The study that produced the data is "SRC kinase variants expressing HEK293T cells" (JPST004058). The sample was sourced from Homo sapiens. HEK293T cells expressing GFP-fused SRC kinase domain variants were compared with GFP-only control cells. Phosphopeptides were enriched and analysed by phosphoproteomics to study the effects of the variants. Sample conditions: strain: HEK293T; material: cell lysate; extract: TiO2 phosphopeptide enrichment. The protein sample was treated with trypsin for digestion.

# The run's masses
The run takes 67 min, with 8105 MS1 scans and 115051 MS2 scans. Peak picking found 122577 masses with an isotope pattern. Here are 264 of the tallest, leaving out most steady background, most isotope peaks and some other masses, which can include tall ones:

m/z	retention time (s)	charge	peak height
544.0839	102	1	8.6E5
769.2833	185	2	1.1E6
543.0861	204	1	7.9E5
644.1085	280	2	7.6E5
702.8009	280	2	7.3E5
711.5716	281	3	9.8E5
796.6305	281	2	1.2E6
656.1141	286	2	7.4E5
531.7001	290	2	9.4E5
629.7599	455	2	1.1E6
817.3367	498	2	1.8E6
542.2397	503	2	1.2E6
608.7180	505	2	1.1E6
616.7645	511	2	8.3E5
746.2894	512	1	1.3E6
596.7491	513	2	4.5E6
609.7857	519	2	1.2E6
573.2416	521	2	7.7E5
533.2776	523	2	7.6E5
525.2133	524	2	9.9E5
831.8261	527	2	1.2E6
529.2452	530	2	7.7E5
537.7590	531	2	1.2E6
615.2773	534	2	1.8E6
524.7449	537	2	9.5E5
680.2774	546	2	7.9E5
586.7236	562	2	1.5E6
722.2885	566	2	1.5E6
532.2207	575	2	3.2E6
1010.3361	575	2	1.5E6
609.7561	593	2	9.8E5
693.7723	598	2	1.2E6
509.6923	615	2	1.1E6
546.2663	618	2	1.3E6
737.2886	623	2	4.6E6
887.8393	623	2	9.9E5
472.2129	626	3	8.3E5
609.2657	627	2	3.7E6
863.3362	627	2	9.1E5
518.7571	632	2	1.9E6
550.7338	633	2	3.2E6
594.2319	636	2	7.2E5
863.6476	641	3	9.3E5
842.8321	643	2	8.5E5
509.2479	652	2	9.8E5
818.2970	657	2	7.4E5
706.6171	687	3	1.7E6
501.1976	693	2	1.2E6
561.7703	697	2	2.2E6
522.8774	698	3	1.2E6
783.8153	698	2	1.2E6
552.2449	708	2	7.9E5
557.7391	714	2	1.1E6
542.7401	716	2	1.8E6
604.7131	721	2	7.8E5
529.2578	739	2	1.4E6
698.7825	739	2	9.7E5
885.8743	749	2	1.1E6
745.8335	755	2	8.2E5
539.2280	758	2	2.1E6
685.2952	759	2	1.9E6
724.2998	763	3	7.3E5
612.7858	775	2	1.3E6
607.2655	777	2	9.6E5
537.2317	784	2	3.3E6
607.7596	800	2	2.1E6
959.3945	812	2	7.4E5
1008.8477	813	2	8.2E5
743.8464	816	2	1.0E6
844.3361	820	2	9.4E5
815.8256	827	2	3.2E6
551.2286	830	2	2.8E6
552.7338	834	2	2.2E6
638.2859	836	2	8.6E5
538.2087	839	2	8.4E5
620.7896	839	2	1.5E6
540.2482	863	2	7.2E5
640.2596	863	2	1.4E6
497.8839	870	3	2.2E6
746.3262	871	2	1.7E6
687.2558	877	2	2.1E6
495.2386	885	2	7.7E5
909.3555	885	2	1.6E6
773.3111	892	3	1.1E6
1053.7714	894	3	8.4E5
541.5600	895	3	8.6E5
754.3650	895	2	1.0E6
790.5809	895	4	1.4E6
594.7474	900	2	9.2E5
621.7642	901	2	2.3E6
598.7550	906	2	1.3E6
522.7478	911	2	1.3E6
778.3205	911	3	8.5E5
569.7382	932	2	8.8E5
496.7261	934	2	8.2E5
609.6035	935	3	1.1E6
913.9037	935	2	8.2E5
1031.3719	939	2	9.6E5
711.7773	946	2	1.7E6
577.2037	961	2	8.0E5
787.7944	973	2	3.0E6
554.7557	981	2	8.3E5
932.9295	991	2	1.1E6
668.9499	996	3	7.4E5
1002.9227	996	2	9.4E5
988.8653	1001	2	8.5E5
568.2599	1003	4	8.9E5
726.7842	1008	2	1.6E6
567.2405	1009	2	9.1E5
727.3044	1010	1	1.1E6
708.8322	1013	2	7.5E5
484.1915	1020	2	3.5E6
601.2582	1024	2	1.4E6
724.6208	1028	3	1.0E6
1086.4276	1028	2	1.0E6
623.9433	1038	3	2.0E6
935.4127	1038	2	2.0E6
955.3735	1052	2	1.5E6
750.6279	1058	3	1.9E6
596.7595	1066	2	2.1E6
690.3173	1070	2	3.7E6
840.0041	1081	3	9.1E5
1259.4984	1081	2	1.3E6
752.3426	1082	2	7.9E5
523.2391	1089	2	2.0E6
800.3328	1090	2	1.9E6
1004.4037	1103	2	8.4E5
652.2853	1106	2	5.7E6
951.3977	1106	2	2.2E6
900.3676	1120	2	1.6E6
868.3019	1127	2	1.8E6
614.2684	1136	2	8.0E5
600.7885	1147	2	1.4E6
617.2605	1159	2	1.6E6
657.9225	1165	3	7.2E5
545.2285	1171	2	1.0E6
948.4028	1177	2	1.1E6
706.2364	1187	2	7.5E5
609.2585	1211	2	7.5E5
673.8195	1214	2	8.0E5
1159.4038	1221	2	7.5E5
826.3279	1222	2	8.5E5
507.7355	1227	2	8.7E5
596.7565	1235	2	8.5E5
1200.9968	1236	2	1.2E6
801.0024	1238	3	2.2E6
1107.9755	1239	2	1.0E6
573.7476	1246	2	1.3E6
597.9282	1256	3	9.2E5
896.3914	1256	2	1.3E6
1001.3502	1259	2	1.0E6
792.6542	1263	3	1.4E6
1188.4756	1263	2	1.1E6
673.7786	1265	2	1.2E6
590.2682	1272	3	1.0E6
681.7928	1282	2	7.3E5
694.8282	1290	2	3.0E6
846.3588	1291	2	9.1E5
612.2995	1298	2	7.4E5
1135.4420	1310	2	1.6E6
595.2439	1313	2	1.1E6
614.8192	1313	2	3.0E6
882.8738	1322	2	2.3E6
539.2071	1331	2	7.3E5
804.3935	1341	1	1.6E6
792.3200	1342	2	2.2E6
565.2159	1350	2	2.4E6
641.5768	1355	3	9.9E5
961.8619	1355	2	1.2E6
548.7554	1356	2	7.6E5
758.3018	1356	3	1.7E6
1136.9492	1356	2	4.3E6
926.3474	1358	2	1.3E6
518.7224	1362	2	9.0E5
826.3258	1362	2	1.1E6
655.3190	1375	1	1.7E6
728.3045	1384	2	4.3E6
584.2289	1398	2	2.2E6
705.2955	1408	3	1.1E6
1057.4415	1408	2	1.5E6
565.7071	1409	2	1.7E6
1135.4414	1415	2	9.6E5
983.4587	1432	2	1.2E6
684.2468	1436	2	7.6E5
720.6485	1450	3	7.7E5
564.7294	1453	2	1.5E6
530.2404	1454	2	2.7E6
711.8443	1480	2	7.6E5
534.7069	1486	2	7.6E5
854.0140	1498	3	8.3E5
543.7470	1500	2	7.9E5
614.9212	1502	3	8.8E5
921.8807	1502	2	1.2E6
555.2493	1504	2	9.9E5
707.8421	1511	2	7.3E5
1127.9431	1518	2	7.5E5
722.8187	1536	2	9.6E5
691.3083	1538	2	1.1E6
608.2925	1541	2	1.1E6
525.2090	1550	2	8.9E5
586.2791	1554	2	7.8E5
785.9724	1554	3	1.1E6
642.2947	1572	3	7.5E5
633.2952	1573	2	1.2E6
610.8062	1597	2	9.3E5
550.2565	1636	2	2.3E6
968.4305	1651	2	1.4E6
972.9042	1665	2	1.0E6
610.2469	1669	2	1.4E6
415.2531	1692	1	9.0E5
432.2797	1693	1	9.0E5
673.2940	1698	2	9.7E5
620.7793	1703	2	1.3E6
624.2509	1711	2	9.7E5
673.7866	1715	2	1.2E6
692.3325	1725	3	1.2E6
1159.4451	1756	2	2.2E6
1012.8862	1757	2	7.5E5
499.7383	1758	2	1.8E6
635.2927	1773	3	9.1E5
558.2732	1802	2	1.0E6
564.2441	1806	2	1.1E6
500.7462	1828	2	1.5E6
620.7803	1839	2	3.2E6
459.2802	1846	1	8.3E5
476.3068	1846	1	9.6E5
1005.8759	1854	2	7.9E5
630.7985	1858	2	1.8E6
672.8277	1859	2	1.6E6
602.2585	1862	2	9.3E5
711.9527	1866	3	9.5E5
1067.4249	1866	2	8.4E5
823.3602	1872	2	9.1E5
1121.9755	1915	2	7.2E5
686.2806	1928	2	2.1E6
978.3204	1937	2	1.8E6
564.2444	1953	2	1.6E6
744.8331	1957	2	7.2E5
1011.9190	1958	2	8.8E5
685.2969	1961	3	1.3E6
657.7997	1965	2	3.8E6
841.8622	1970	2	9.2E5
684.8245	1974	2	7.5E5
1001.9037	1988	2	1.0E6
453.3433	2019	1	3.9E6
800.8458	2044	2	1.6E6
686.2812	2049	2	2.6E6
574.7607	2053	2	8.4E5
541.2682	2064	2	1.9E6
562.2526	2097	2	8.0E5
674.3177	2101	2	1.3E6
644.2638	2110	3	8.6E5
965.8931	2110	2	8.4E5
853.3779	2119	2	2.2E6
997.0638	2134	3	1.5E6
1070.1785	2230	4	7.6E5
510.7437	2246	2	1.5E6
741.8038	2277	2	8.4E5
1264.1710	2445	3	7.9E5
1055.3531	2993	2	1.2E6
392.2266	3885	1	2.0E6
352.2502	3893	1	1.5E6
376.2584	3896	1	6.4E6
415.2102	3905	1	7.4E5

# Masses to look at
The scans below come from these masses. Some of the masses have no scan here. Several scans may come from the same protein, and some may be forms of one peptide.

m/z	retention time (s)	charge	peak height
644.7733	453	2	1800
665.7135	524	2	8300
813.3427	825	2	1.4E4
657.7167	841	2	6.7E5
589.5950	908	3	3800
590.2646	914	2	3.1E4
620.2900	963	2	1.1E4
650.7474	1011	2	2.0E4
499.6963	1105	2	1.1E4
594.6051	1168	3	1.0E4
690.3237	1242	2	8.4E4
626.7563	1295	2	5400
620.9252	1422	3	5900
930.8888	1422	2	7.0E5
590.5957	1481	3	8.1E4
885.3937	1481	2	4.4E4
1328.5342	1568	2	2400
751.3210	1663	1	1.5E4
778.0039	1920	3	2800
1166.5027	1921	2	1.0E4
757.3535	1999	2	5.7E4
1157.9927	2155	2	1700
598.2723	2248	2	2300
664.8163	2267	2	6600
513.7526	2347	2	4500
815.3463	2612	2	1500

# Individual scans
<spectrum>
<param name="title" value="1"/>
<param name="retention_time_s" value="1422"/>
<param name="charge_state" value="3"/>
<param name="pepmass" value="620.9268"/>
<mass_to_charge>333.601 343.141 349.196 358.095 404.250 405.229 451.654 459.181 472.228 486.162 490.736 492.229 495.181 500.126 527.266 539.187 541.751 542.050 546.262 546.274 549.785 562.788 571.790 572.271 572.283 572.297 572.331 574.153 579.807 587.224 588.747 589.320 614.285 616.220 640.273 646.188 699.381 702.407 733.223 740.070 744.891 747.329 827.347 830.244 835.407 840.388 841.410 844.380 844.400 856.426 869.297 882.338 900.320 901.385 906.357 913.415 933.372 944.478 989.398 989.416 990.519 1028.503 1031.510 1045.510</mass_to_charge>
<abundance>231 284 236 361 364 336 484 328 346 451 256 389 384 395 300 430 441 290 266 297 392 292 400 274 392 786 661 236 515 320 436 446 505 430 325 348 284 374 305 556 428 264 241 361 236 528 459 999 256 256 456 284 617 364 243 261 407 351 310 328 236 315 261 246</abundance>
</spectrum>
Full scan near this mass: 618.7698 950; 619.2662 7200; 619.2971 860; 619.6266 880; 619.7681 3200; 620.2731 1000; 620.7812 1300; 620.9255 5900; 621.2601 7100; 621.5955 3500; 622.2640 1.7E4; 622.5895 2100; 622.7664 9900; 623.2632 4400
ID: TDY(ph)NASVSVPDSSGPER [85%]
Fragment ions: 472.23 [y9^2+], 527.27 [y5-H2O], 574.15 [b4], 614.29 [y6-H2O], 747.33 [y7], 827.35 [y8-NH3], 844.38 [y8], 900.32 [b8-H2O]

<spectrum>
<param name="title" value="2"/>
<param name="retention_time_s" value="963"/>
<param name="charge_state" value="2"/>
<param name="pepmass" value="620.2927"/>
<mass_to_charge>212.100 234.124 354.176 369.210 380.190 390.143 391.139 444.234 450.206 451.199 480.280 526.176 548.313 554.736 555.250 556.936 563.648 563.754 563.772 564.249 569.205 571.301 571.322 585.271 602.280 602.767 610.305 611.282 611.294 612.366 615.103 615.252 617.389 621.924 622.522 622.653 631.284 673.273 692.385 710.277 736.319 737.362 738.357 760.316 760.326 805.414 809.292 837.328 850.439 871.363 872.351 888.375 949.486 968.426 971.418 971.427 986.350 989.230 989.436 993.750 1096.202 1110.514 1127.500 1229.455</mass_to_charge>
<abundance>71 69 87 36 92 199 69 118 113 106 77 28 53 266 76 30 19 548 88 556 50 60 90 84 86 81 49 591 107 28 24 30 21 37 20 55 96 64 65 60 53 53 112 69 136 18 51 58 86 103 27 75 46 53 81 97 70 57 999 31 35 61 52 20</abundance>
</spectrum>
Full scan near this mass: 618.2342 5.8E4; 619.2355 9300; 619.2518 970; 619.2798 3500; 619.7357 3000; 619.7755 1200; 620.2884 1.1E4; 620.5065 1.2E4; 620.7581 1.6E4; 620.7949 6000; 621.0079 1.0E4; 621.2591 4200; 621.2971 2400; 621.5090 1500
ID: IHTQEQLY(ph)K [99%]
Fragment ions: 390.14 [y2], 554.74 [y8-H2O^2+], 563.75 [y8^2+], 571.30 [parent-H3PO4^2+], 611.28 [parent-H2O^2+], 631.28 [y4], 737.36 [b6], 760.33 [y5], 850.44 [b7], 871.36 [y6-NH3], 888.38 [y6], 971.43 [y7-H2O], 989.44 [y7]

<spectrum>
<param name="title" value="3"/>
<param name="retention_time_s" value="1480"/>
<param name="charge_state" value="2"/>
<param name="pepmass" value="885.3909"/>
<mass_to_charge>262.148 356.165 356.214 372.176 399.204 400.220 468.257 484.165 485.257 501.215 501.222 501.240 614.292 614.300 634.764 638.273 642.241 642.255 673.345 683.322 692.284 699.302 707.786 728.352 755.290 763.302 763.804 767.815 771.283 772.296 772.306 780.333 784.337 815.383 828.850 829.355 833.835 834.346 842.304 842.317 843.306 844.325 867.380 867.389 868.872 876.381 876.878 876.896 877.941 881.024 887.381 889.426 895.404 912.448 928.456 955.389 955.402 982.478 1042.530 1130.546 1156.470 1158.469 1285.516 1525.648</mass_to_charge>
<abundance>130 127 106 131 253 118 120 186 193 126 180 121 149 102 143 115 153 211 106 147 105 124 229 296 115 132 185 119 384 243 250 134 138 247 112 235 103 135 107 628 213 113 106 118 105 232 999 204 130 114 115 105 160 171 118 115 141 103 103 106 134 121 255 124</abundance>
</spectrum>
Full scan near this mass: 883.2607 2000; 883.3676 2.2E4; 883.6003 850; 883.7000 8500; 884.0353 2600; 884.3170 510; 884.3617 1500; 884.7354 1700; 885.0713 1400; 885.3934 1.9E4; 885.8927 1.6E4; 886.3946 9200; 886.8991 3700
ID: ILEEENSLAEY(ph)HSR [99%]
Fragment ions: 262.15 [y2], 356.21 [b3], 372.18 [internal-LEE], 399.20 [y3], 485.26 [b4], 501.22 [internal-LEEE], 614.30 [b5], 642.24 [y4], 707.79 [y11^2+], 728.35 [b6], 763.30 [y12-H2O^2+], 763.80 [y12-NH3^2+], 771.28 [y5], 772.31 [y12^2+], 815.38 [b7], 828.85 [y13^2+], 842.32 [y6], 876.38 [parent-H2O^2+], 876.88 [parent-NH3^2+], 928.46 [b8], 955.40 [y7], 982.48 [b9-NH3], 1156.47 [y9], 1285.52 [y10]

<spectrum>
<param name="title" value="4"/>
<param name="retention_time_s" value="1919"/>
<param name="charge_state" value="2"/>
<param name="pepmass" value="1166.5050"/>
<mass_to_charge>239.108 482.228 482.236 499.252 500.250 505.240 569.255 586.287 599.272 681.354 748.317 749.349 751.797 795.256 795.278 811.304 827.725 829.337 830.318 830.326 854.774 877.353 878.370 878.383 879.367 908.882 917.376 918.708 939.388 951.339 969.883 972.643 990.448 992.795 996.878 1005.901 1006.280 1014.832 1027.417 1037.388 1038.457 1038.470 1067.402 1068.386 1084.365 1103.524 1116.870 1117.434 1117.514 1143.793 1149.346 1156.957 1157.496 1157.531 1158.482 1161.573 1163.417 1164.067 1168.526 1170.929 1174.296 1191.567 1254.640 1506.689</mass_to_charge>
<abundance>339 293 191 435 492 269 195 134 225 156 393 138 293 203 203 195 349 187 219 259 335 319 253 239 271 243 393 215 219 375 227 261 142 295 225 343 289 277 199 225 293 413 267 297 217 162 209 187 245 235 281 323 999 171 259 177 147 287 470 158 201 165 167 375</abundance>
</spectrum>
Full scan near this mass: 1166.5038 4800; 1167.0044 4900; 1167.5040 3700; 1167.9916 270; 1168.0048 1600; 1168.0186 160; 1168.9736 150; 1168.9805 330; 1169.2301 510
ID: QQIESY(ph)PTDSILEDQSDQR [90%]; else QQIESYPTDS(ph)ILEDQSDQR [5%]
The site of the modification is ambiguous.
Fragment ions under the best match: 482.23 [b4-NH3], 499.25 [b4], 505.24 [y4], 569.26 [b5-NH3], 586.29 [b5], 748.32 [y6], 811.30 [b6-H2O], 877.35 [y7], 908.88 [y15-NH3^2+], 917.38 [y15^2+], 990.45 [y8], 1027.42 [b8], 1038.46 [y17^2+], 1103.52 [y9], 1117.51 [parent-H3PO4^2+], 1157.50 [parent-H2O^2+]

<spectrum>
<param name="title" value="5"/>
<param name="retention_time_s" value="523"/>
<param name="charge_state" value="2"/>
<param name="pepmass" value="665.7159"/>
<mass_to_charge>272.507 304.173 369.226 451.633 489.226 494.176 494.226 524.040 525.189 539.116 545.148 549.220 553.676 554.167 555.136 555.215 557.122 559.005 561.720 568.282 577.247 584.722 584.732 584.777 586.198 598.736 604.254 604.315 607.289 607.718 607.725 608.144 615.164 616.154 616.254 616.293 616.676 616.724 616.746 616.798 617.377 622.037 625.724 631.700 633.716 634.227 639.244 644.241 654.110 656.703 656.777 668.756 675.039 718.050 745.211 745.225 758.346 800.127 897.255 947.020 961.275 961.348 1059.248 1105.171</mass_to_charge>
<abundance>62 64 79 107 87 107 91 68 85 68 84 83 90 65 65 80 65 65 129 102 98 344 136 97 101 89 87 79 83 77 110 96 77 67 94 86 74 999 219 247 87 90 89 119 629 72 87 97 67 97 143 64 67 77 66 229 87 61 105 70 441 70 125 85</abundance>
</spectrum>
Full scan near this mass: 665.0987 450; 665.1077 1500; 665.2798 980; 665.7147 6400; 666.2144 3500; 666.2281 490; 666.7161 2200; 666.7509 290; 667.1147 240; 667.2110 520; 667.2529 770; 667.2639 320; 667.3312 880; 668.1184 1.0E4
ID: RDY(ph)DDM(ox)S(ph)PR [90%]
Fragment ions: 586.20 [y4], 616.72 [parent-H3PO4^2+], 633.72 [parent-CH4SO^2+], 656.70 [parent-H2O^2+], 745.23 [b5], 961.28 [b7-H3PO4], 1059.25 [b7]

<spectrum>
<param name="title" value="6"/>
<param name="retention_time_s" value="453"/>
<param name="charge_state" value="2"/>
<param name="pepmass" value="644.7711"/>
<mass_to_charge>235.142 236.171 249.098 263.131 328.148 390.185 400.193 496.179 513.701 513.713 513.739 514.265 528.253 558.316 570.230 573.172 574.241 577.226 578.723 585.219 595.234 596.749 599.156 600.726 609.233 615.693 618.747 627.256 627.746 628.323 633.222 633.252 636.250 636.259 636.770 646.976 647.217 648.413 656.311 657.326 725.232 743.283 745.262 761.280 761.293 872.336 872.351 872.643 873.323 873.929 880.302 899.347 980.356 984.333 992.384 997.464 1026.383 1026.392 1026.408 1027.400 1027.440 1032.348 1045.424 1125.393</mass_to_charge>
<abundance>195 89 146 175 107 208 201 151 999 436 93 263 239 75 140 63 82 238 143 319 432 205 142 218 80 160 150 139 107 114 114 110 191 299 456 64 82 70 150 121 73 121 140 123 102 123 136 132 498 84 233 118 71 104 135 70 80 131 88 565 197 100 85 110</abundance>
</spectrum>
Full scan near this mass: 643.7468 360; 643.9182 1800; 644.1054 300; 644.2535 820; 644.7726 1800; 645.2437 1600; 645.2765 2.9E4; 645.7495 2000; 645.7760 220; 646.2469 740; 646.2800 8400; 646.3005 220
ID: VYHQQY(ph)QDK [99%]
Fragment ions: 235.14 [a2], 400.19 [b3], 513.70 [y7^2+], 528.25 [b4], 595.23 [y8^2+], 633.22 [y4], 636.26 [parent-NH3^2+], 656.31 [b5], 761.28 [y5], 899.35 [b6], 1026.41 [y7], 1027.40 [b7], 1125.39 [b8-NH3]

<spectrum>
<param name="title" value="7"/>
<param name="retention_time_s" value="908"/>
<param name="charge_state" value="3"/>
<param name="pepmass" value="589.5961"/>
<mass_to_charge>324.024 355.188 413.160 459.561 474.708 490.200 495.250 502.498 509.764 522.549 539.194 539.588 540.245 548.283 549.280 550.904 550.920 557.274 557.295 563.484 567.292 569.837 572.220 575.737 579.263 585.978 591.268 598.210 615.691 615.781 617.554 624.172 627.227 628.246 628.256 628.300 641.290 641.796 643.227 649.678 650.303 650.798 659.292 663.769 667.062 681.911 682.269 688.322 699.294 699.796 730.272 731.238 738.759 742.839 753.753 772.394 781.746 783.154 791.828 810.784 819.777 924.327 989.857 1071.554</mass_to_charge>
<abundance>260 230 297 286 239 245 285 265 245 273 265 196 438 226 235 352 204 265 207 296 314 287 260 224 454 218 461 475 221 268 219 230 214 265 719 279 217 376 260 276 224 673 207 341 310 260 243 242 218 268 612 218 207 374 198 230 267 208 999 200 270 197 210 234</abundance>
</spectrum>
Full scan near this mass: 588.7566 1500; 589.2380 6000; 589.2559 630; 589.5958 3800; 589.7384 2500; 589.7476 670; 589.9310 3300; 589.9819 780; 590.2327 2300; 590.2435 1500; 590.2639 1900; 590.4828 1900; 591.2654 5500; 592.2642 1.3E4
ID: ALGQAASDNS(ph)GPEDAKR [55%]; else ALGQAAS(ph)DNSGPEDAKR [35%]
The site of the modification is ambiguous.
Fragment ions under the best match: 579.26 [y11-H3PO4^2+], 628.26 [y11^2+], 650.30 [y13-H3PO4^2+], 663.77 [y12^2+], 699.29 [y13^2+], 699.80 [y13^2+ isotope], 742.84 [y15-H3PO4^2+], 772.39 [y7], 791.83 [y15^2+]

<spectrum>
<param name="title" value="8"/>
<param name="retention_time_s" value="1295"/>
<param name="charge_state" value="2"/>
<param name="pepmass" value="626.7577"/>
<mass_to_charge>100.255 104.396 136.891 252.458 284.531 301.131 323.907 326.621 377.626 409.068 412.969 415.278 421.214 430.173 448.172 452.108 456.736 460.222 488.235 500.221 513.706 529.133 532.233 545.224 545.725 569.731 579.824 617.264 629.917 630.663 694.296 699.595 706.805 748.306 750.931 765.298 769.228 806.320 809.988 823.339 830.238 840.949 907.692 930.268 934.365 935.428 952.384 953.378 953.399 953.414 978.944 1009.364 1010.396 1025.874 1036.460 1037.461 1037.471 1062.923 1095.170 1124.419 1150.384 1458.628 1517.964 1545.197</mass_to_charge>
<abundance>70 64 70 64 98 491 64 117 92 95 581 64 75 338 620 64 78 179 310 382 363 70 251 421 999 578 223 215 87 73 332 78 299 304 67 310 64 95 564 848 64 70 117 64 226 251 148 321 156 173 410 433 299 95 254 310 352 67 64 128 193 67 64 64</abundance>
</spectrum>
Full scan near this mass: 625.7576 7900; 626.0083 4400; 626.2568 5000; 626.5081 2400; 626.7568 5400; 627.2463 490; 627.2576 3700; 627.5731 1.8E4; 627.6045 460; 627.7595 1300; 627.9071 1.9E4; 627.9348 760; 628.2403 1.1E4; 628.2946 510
ID: YHEEYLY(ph)R [65%]; else YHEEY(ph)LYR [35%]
The site of the modification is ambiguous.
Fragment ions under the best match: 301.13 [b2], 430.17 [b3], 545.22 [y7^2+], 694.30 [y4], 806.32 [y5-NH3], 823.34 [y5], 934.37 [y6-H2O], 952.38 [y6]

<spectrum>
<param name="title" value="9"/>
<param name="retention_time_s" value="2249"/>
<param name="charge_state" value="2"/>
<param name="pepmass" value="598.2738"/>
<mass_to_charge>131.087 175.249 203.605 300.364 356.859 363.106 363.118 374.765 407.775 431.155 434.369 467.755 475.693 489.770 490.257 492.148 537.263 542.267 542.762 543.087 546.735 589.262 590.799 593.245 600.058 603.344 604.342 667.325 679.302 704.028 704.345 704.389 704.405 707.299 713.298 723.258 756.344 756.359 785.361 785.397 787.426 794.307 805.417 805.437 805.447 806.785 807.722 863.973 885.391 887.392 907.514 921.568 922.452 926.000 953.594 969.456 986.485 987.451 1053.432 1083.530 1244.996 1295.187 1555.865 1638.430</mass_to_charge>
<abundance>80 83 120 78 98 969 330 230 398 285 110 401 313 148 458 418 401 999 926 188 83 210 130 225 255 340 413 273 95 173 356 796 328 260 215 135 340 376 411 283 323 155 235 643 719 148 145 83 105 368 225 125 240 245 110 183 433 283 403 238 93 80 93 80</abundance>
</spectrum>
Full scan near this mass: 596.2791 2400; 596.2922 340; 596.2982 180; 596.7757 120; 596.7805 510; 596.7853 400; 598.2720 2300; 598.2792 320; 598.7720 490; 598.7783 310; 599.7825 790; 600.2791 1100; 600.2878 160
ID: Y(ph)FTTLSDLR [98%]
Fragment ions: 363.11 [a2], 467.76 [y8-H2O^2+], 490.26 [y4], 492.15 [b3], 589.26 [parent-H2O^2+], 603.34 [y5], 704.39 [y6], 787.43 [y7-H2O], 805.44 [y7]

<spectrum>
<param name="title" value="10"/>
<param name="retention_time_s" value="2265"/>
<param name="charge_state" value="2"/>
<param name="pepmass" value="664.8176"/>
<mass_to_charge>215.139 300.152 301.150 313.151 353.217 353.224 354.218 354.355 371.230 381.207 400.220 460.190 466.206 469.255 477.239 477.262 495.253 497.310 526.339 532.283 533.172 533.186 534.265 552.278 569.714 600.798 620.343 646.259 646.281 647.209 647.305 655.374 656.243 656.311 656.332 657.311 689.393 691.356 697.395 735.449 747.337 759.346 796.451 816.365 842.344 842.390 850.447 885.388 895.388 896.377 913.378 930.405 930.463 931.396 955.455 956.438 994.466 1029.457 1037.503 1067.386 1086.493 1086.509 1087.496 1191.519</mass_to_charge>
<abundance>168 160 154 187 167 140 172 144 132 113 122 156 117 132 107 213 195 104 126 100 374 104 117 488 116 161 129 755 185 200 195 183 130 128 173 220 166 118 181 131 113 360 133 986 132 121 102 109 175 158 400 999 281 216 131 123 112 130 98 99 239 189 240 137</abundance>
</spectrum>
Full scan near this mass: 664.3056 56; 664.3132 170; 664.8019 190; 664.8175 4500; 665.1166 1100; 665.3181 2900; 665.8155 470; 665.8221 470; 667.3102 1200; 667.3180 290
ID: ELGVNGLIY(ph)DR [99%]
Fragment ions: 215.14 [a2], 300.15 [b3], 381.21 [b4-H2O], 495.25 [b5-H2O], 533.17 [y3], 552.28 [b6-H2O], 646.26 [y4], 656.31 [parent-NH3^2+], 759.35 [y5], 796.45 [b8], 816.37 [y6], 913.38 [y7-NH3], 930.41 [y7], 1029.46 [y8], 1086.49 [y9], 1087.50 [y9 isotope]

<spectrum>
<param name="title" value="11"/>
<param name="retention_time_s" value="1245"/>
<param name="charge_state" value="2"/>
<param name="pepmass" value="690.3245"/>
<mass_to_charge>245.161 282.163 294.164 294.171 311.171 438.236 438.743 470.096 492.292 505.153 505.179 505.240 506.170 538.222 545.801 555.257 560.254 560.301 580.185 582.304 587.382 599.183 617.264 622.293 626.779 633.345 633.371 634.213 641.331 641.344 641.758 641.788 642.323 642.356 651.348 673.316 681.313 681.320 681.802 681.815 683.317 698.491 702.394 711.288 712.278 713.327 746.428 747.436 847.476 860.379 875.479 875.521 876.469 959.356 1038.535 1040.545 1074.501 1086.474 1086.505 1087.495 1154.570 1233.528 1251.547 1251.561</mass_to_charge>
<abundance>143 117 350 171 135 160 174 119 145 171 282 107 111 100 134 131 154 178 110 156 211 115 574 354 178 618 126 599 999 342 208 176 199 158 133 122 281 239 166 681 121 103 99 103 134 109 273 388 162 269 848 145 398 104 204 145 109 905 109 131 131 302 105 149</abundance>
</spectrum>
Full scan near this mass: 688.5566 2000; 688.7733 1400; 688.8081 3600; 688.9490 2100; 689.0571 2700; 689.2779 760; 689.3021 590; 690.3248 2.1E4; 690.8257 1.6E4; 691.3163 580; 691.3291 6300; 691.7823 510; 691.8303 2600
ID: HRPELIEY(ph)DK [99%]
Fragment ions: 294.16 [b2], 438.24 [b7^2+], 617.26 [b9^2+], 633.35 [b5], 634.21 [y4], 641.33 [parent-H3PO4^2+], 681.31 [parent-H2O^2+], 681.80 [parent-NH3^2+], 746.43 [b6], 847.48 [a7], 860.38 [y6], 875.48 [b7], 1086.47 [y8], 1233.53 [b9]

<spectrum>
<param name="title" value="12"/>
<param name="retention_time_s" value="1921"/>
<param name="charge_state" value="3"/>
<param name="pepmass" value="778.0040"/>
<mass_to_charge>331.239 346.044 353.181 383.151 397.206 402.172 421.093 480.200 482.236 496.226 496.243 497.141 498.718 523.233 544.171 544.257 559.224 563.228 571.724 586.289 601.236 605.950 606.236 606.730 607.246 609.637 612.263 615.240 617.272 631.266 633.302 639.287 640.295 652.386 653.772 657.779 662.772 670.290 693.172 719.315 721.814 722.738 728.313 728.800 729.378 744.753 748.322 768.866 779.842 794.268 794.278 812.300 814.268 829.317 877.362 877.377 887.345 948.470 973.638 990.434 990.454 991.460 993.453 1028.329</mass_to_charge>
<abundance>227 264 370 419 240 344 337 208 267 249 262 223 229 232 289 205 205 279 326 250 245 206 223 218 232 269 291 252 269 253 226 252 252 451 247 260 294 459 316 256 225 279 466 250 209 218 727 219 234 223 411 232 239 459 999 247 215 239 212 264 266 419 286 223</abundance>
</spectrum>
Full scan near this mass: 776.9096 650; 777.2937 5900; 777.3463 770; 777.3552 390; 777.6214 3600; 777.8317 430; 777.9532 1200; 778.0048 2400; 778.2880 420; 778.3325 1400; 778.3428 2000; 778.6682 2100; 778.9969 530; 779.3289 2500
The same neutral mass as scan 4, at another charge and at about the same time. Recurring here: that scan's b5, y6, y7 and y8.
ID: QQIESY(ph)PTDSILEDQSDQR [90%]
Fragment ions: 353.18 [b3-NH3], 482.24 [b4-NH3], 586.29 [b5], 633.30 [y5], 748.32 [y6], 812.30 [b6-NH3], 829.32 [b6], 877.36 [y7], 990.45 [y8]

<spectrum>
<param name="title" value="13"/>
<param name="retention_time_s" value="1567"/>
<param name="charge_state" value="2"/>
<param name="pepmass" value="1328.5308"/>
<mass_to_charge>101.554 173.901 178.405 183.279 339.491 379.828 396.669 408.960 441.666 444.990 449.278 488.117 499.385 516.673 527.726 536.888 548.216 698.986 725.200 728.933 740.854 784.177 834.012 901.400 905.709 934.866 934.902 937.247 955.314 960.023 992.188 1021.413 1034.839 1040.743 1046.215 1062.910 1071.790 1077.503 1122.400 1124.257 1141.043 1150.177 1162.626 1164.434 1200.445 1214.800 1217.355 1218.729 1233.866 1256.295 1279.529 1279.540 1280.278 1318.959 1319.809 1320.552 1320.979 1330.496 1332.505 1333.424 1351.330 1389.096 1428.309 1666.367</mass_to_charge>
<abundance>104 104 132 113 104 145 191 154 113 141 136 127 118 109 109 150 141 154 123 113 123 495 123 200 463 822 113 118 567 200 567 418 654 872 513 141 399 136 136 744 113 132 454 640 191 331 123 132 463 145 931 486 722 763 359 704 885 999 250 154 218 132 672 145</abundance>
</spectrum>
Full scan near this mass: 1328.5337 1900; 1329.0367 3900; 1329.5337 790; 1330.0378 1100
ID: unidentified

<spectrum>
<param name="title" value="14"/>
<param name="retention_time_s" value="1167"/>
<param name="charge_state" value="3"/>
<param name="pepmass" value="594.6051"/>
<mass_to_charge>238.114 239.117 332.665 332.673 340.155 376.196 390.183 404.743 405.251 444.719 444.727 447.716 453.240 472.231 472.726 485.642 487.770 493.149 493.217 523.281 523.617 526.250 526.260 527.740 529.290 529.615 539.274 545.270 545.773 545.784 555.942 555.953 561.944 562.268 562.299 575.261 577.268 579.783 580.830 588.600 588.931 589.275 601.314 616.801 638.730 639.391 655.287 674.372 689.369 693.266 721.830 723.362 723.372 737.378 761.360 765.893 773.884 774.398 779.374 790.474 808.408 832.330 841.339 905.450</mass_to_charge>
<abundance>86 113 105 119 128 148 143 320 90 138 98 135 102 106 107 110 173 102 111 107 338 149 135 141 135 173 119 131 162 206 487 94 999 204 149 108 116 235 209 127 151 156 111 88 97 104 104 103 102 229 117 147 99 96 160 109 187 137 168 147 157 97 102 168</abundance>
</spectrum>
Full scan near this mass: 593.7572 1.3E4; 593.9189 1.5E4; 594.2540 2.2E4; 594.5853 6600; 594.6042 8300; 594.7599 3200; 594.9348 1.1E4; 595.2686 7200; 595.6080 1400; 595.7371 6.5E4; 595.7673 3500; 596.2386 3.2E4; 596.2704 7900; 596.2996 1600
ID: HTTSVS(ph)PSPAGRS(ph)PLK [85%]; else HTTSVSPS(ph)PAGRS(ph)PLK [10%]
The site of the modification is ambiguous.
Fragment ions under the best match: 239.12 [b2], 340.16 [b3], 390.18 [b8-H3PO4^2+], 444.72 [y8-NH3^2+], 453.24 [y8^2+], 526.26 [b5], 545.27 [y10^2+], 545.77 [y10^2+ isotope], 561.94 [parent-H3PO4^3+], 579.78 [y11-H3PO4^2+], 588.60 [parent-H2O^3+], 588.93 [parent-NH3^3+], 639.39 [y6-H3PO4], 693.27 [b6], 721.83 [y13^2+], 723.36 [y14-H3PO4^2+], 737.38 [y6], 773.88 [y15-H3PO4^2+], 779.37 [b8-H3PO4], 808.41 [y7], 905.45 [y8]

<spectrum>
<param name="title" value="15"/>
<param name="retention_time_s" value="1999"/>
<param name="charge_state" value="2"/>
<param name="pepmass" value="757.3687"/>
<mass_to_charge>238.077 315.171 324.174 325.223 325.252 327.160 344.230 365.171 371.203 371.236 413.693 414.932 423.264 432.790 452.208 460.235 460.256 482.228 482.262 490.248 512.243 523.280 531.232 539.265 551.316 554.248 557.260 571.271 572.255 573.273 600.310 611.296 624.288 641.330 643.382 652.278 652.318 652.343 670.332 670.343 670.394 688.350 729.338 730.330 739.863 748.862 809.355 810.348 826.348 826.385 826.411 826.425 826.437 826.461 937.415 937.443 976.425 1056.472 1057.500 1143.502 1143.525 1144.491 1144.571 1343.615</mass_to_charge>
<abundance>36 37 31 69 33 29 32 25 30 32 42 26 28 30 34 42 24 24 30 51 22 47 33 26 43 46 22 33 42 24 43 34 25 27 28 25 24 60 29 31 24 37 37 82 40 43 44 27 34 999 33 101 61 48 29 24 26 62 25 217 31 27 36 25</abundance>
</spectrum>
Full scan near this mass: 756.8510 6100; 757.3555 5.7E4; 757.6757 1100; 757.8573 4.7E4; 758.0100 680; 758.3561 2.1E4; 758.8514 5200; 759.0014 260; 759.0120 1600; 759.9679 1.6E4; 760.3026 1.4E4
ID: AVSISTEPPTY(ph)LR [99%]
Fragment ions: 413.69 [y6^2+], 531.23 [y3], 572.26 [y9^2+], 670.34 [b7-H2O], 688.35 [b7], 729.34 [y5], 748.86 [parent-NH3^2+], 809.36 [y6-NH3], 826.39 [y6], 937.42 [y7-H2O], 1056.47 [y8], 1143.50 [y9], 1343.62 [y11]

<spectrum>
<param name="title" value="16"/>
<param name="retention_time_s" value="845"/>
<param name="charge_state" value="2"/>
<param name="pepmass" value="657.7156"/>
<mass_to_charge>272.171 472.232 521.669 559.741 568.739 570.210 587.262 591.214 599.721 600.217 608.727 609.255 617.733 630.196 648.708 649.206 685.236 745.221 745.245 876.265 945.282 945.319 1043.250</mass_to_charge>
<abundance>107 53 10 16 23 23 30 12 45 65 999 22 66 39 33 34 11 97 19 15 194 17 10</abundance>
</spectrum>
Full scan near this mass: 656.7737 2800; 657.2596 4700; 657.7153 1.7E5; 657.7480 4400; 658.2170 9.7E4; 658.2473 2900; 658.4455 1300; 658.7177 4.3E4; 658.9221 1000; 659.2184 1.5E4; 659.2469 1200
Relative to scan 5, this peptide measures about 16.00 Da lighter. Recurring here: that scan's b5. Shifted by that mass: that scan's b7 to 1043.25, y4 to 570.21.
ID: RDY(ph)DDMS(ph)PR [99%]
Fragment ions: 272.17 [y2], 472.23 [y4-H3PO4], 521.67 [b8-H3PO4^2+], 570.21 [y4], 587.26 [y5-H3PO4], 608.73 [parent-H3PO4^2+], 630.20 [b4], 648.71 [parent-H2O^2+], 649.21 [parent-NH3^2+], 685.24 [y5], 745.22 [b5], 876.27 [b6], 945.28 [b7-H3PO4], 945.32 [y7-H3PO4], 1043.25 [b7]

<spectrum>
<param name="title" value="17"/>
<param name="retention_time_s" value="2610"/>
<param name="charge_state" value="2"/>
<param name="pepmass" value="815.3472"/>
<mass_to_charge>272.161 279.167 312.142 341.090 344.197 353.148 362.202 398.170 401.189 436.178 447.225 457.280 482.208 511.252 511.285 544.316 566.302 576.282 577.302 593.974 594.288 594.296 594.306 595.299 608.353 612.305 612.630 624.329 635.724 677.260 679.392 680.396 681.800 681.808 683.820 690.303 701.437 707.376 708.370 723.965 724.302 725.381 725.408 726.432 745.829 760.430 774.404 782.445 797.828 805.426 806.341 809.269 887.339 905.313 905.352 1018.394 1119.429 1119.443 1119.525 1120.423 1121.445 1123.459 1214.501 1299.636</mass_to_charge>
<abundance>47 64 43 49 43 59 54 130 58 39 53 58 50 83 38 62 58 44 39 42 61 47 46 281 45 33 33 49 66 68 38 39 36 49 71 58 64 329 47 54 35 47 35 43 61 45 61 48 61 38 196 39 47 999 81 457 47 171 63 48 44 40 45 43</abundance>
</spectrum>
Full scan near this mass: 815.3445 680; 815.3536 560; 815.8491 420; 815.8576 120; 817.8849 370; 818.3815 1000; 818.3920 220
ID: SYFLTIPY(ph)EEC(cam)K [99%]
Fragment ions: 341.09 [internal-PY(ph)], 398.17 [b3], 436.18 [y3], 511.25 [b4], 594.30 [b5-H2O], 612.31 [b5], 681.80 [y10-NH3^2+], 690.30 [y10^2+], 707.38 [b6-H2O], 725.38 [b6], 806.34 [parent-H2O^2+], 905.31 [y6], 1018.39 [y7], 1119.44 [y8], 1214.50 [y9-H2O]

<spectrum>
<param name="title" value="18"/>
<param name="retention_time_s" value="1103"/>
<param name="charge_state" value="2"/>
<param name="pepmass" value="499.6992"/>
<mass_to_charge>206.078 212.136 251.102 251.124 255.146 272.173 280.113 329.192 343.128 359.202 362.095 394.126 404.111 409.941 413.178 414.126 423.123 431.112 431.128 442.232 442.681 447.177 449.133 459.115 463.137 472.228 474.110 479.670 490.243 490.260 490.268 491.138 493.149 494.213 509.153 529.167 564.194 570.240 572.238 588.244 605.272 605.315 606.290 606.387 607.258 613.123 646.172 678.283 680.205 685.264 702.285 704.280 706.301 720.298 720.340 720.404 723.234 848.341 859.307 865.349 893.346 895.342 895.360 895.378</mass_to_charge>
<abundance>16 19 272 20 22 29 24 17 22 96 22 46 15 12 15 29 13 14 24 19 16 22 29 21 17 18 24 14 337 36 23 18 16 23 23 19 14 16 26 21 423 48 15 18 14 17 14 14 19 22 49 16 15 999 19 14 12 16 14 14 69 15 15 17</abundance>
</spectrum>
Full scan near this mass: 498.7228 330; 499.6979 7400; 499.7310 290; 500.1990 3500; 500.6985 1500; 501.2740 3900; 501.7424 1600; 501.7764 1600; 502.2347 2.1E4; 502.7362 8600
ID: DYDDMSPR [99%]
Fragment ions: 251.10 [a2], 255.15 [y2-NH3], 272.17 [y2], 359.20 [y3], 394.13 [b3], 449.13 [internal-DDMS], 472.23 [y4-H2O], 490.24 [y4], 491.14 [b4-H2O], 509.15 [b4], 588.24 [y5-NH3], 605.27 [y5], 702.29 [y6-H2O], 720.30 [y6], 865.35 [y7-H2O]

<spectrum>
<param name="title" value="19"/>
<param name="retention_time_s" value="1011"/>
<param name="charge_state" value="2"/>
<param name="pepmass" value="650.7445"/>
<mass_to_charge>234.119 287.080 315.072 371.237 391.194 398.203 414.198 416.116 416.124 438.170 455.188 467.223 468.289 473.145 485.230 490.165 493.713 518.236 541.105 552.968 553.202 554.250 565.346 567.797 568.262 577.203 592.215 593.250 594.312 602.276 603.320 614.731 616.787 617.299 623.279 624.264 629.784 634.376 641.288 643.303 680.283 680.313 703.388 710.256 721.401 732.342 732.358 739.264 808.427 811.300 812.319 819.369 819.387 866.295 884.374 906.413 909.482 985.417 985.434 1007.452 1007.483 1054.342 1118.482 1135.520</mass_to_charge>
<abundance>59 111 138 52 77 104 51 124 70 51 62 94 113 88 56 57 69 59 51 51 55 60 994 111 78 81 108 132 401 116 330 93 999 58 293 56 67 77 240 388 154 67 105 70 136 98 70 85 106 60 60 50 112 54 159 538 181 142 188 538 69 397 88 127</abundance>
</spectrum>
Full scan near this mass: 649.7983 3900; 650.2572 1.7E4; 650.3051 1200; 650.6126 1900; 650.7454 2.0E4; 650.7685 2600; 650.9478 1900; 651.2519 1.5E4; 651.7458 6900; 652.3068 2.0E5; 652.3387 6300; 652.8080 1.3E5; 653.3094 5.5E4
ID: FVY(ph)TC(cam)NEC(cam)K [90%]
Fragment ions: 490.17 [b3], 577.20 [y8^2+], 710.26 [y5], 811.30 [y6], 1054.34 [y7]

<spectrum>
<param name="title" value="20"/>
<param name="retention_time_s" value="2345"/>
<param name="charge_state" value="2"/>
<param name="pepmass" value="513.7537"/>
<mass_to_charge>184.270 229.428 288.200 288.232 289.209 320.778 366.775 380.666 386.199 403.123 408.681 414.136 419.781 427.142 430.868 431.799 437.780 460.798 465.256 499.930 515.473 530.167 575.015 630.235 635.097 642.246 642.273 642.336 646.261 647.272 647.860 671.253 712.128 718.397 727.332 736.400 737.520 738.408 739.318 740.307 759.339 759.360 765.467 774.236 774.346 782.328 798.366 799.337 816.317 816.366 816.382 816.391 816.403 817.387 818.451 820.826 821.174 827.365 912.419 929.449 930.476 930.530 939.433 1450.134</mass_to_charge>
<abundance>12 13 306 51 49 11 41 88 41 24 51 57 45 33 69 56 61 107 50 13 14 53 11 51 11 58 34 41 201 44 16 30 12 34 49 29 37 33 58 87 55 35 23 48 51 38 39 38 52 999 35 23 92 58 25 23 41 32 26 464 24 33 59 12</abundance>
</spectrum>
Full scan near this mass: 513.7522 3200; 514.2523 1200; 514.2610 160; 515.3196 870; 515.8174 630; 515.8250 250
ID: PLGLY(ph)DLR [99%]
Fragment ions: 288.20 [y2], 386.20 [y3-NH3], 408.68 [y6^2+], 646.26 [y4], 739.32 [b6], 759.34 [y5], 798.37 [y6-H2O], 799.34 [y6-NH3], 816.37 [y6], 912.42 [y7-NH3], 929.45 [y7]

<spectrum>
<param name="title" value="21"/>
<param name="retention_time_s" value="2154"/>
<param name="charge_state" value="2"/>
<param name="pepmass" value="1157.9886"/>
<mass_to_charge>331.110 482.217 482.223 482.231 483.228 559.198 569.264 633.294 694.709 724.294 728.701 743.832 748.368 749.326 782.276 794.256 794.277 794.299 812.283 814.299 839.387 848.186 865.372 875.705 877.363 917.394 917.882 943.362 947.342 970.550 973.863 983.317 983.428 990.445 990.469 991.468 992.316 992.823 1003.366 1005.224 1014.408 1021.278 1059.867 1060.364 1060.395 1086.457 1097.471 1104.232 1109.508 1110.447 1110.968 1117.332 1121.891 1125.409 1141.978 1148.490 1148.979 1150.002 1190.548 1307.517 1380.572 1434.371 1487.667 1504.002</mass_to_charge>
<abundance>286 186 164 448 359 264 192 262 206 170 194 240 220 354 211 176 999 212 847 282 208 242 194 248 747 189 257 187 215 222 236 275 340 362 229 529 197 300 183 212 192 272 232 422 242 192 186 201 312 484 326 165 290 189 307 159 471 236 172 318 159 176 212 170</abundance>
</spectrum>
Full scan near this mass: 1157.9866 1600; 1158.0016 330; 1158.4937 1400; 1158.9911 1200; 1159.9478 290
Relative to scan 12, the neutral mass is about 17.03 Da lighter. The peaks in common include scan 12's y5, y7 and y8. Moved by the same mass: that scan's b6 to 812.28.
ID: (pyro)-QQIESY(ph)PTDSILEDQSDQR [90%]
Fragment ions: 482.22 [b4], 633.29 [y5], 743.83 [y13-NH3^2+], 794.28 [b6-H2O], 812.28 [b6], 877.36 [y7], 990.45 [y8], 1125.41 [b9], 1148.98 [parent-H2O^2+], 1307.52 [b11-H2O]

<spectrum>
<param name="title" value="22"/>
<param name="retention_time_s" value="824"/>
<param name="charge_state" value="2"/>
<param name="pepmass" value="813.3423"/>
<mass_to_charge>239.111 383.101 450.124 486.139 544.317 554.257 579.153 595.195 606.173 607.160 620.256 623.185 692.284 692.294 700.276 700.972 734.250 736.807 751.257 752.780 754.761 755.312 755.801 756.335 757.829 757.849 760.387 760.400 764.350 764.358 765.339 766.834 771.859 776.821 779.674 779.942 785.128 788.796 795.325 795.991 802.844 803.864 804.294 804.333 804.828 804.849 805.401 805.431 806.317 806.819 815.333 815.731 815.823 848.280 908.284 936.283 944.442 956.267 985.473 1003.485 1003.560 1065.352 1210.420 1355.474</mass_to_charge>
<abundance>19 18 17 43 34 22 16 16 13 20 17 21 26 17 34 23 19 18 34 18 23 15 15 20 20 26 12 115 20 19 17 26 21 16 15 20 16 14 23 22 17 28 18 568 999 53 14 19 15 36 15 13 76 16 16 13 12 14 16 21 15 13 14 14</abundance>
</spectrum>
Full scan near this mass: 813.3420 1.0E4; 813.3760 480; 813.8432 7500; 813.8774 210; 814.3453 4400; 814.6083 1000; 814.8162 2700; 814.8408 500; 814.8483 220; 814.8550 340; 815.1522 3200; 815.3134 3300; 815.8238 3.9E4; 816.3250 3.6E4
ID: QNY(ph)HQDSEAAINR [99%]
Fragment ions: 486.14 [b3], 544.32 [y5], 606.17 [b4-NH3], 623.19 [b4], 692.28 [y11^2+], 751.26 [b5], 760.40 [y7], 764.35 [parent-H3PO4^2+], 804.33 [parent-H2O^2+], 804.83 [parent-NH3^2+], 848.28 [b6-H2O], 936.28 [b7-NH3], 985.47 [y9-H2O], 1003.49 [y9], 1065.35 [b8-NH3]

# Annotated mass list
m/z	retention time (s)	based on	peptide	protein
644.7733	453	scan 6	VYHQQY(ph)QDK	PIK3R2
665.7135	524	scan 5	RDY(ph)DDM(ox)S(ph)PR	HNRNPK
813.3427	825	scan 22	QNY(ph)HQDSEAAINR	FTH1
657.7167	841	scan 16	RDY(ph)DDMS(ph)PR	HNRNPK
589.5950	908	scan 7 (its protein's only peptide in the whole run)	ALGQAASDNS(ph)GPEDAKR (site uncertain)	NOMO1 (or a close relative) (rests on one peptide)
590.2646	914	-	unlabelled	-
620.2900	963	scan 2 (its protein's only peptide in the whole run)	IHTQEQLY(ph)K	ZNF57 (rests on one peptide)
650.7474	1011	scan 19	FVY(ph)TC(cam)NEC(cam)K	CREBBP (or a close relative)
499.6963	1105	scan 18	DYDDMSPR	HNRNPK
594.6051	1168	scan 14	HTTSVS(ph)PSPAGRS(ph)PLK (site uncertain)	DOCK4
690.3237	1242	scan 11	HRPELIEY(ph)DK	ACTN4
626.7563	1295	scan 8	YHEEYLY(ph)R (site uncertain)	ALG13
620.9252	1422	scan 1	TDY(ph)NASVSVPDSSGPER	HNRNPK
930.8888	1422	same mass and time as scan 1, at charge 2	TDY(ph)NASVSVPDSSGPER	HNRNPK
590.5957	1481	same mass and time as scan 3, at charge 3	ILEEENSLAEY(ph)HSR	TRIP4
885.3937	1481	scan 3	ILEEENSLAEY(ph)HSR	TRIP4
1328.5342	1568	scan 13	unlabelled	-
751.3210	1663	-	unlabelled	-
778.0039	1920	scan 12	QQIESY(ph)PTDSILEDQSDQR	SMARCB1
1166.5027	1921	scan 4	QQIESY(ph)PTDSILEDQSDQR (site uncertain)	SMARCB1
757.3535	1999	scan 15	AVSISTEPPTY(ph)LR	SMARCB1
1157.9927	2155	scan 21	(pyro)-QQIESY(ph)PTDSILEDQSDQR	SMARCB1
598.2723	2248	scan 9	Y(ph)FTTLSDLR	MTF1
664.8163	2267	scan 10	ELGVNGLIY(ph)DR	GPCPD1
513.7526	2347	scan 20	PLGLY(ph)DLR	MBD4
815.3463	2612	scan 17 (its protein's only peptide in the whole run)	SYFLTIPY(ph)EEC(cam)K	NMRK1 (rests on one peptide)

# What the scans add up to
- Scans 1, 5, 16 and 18: 3 peptides of Heterogeneous nuclear ribonucleoprotein K (HNRNPK, P61978). These scans cover residues 70-86 and 278-286 of its 463 residues.
- Scans 4, 12, 15 and 21: 2 peptides of SWI/SNF-related matrix-associated actin-dependent regulator of chromatin subfamily B member 1 (SMARCB1, Q12824). These scans cover residues 109-121 and 243-261 of its 385 residues.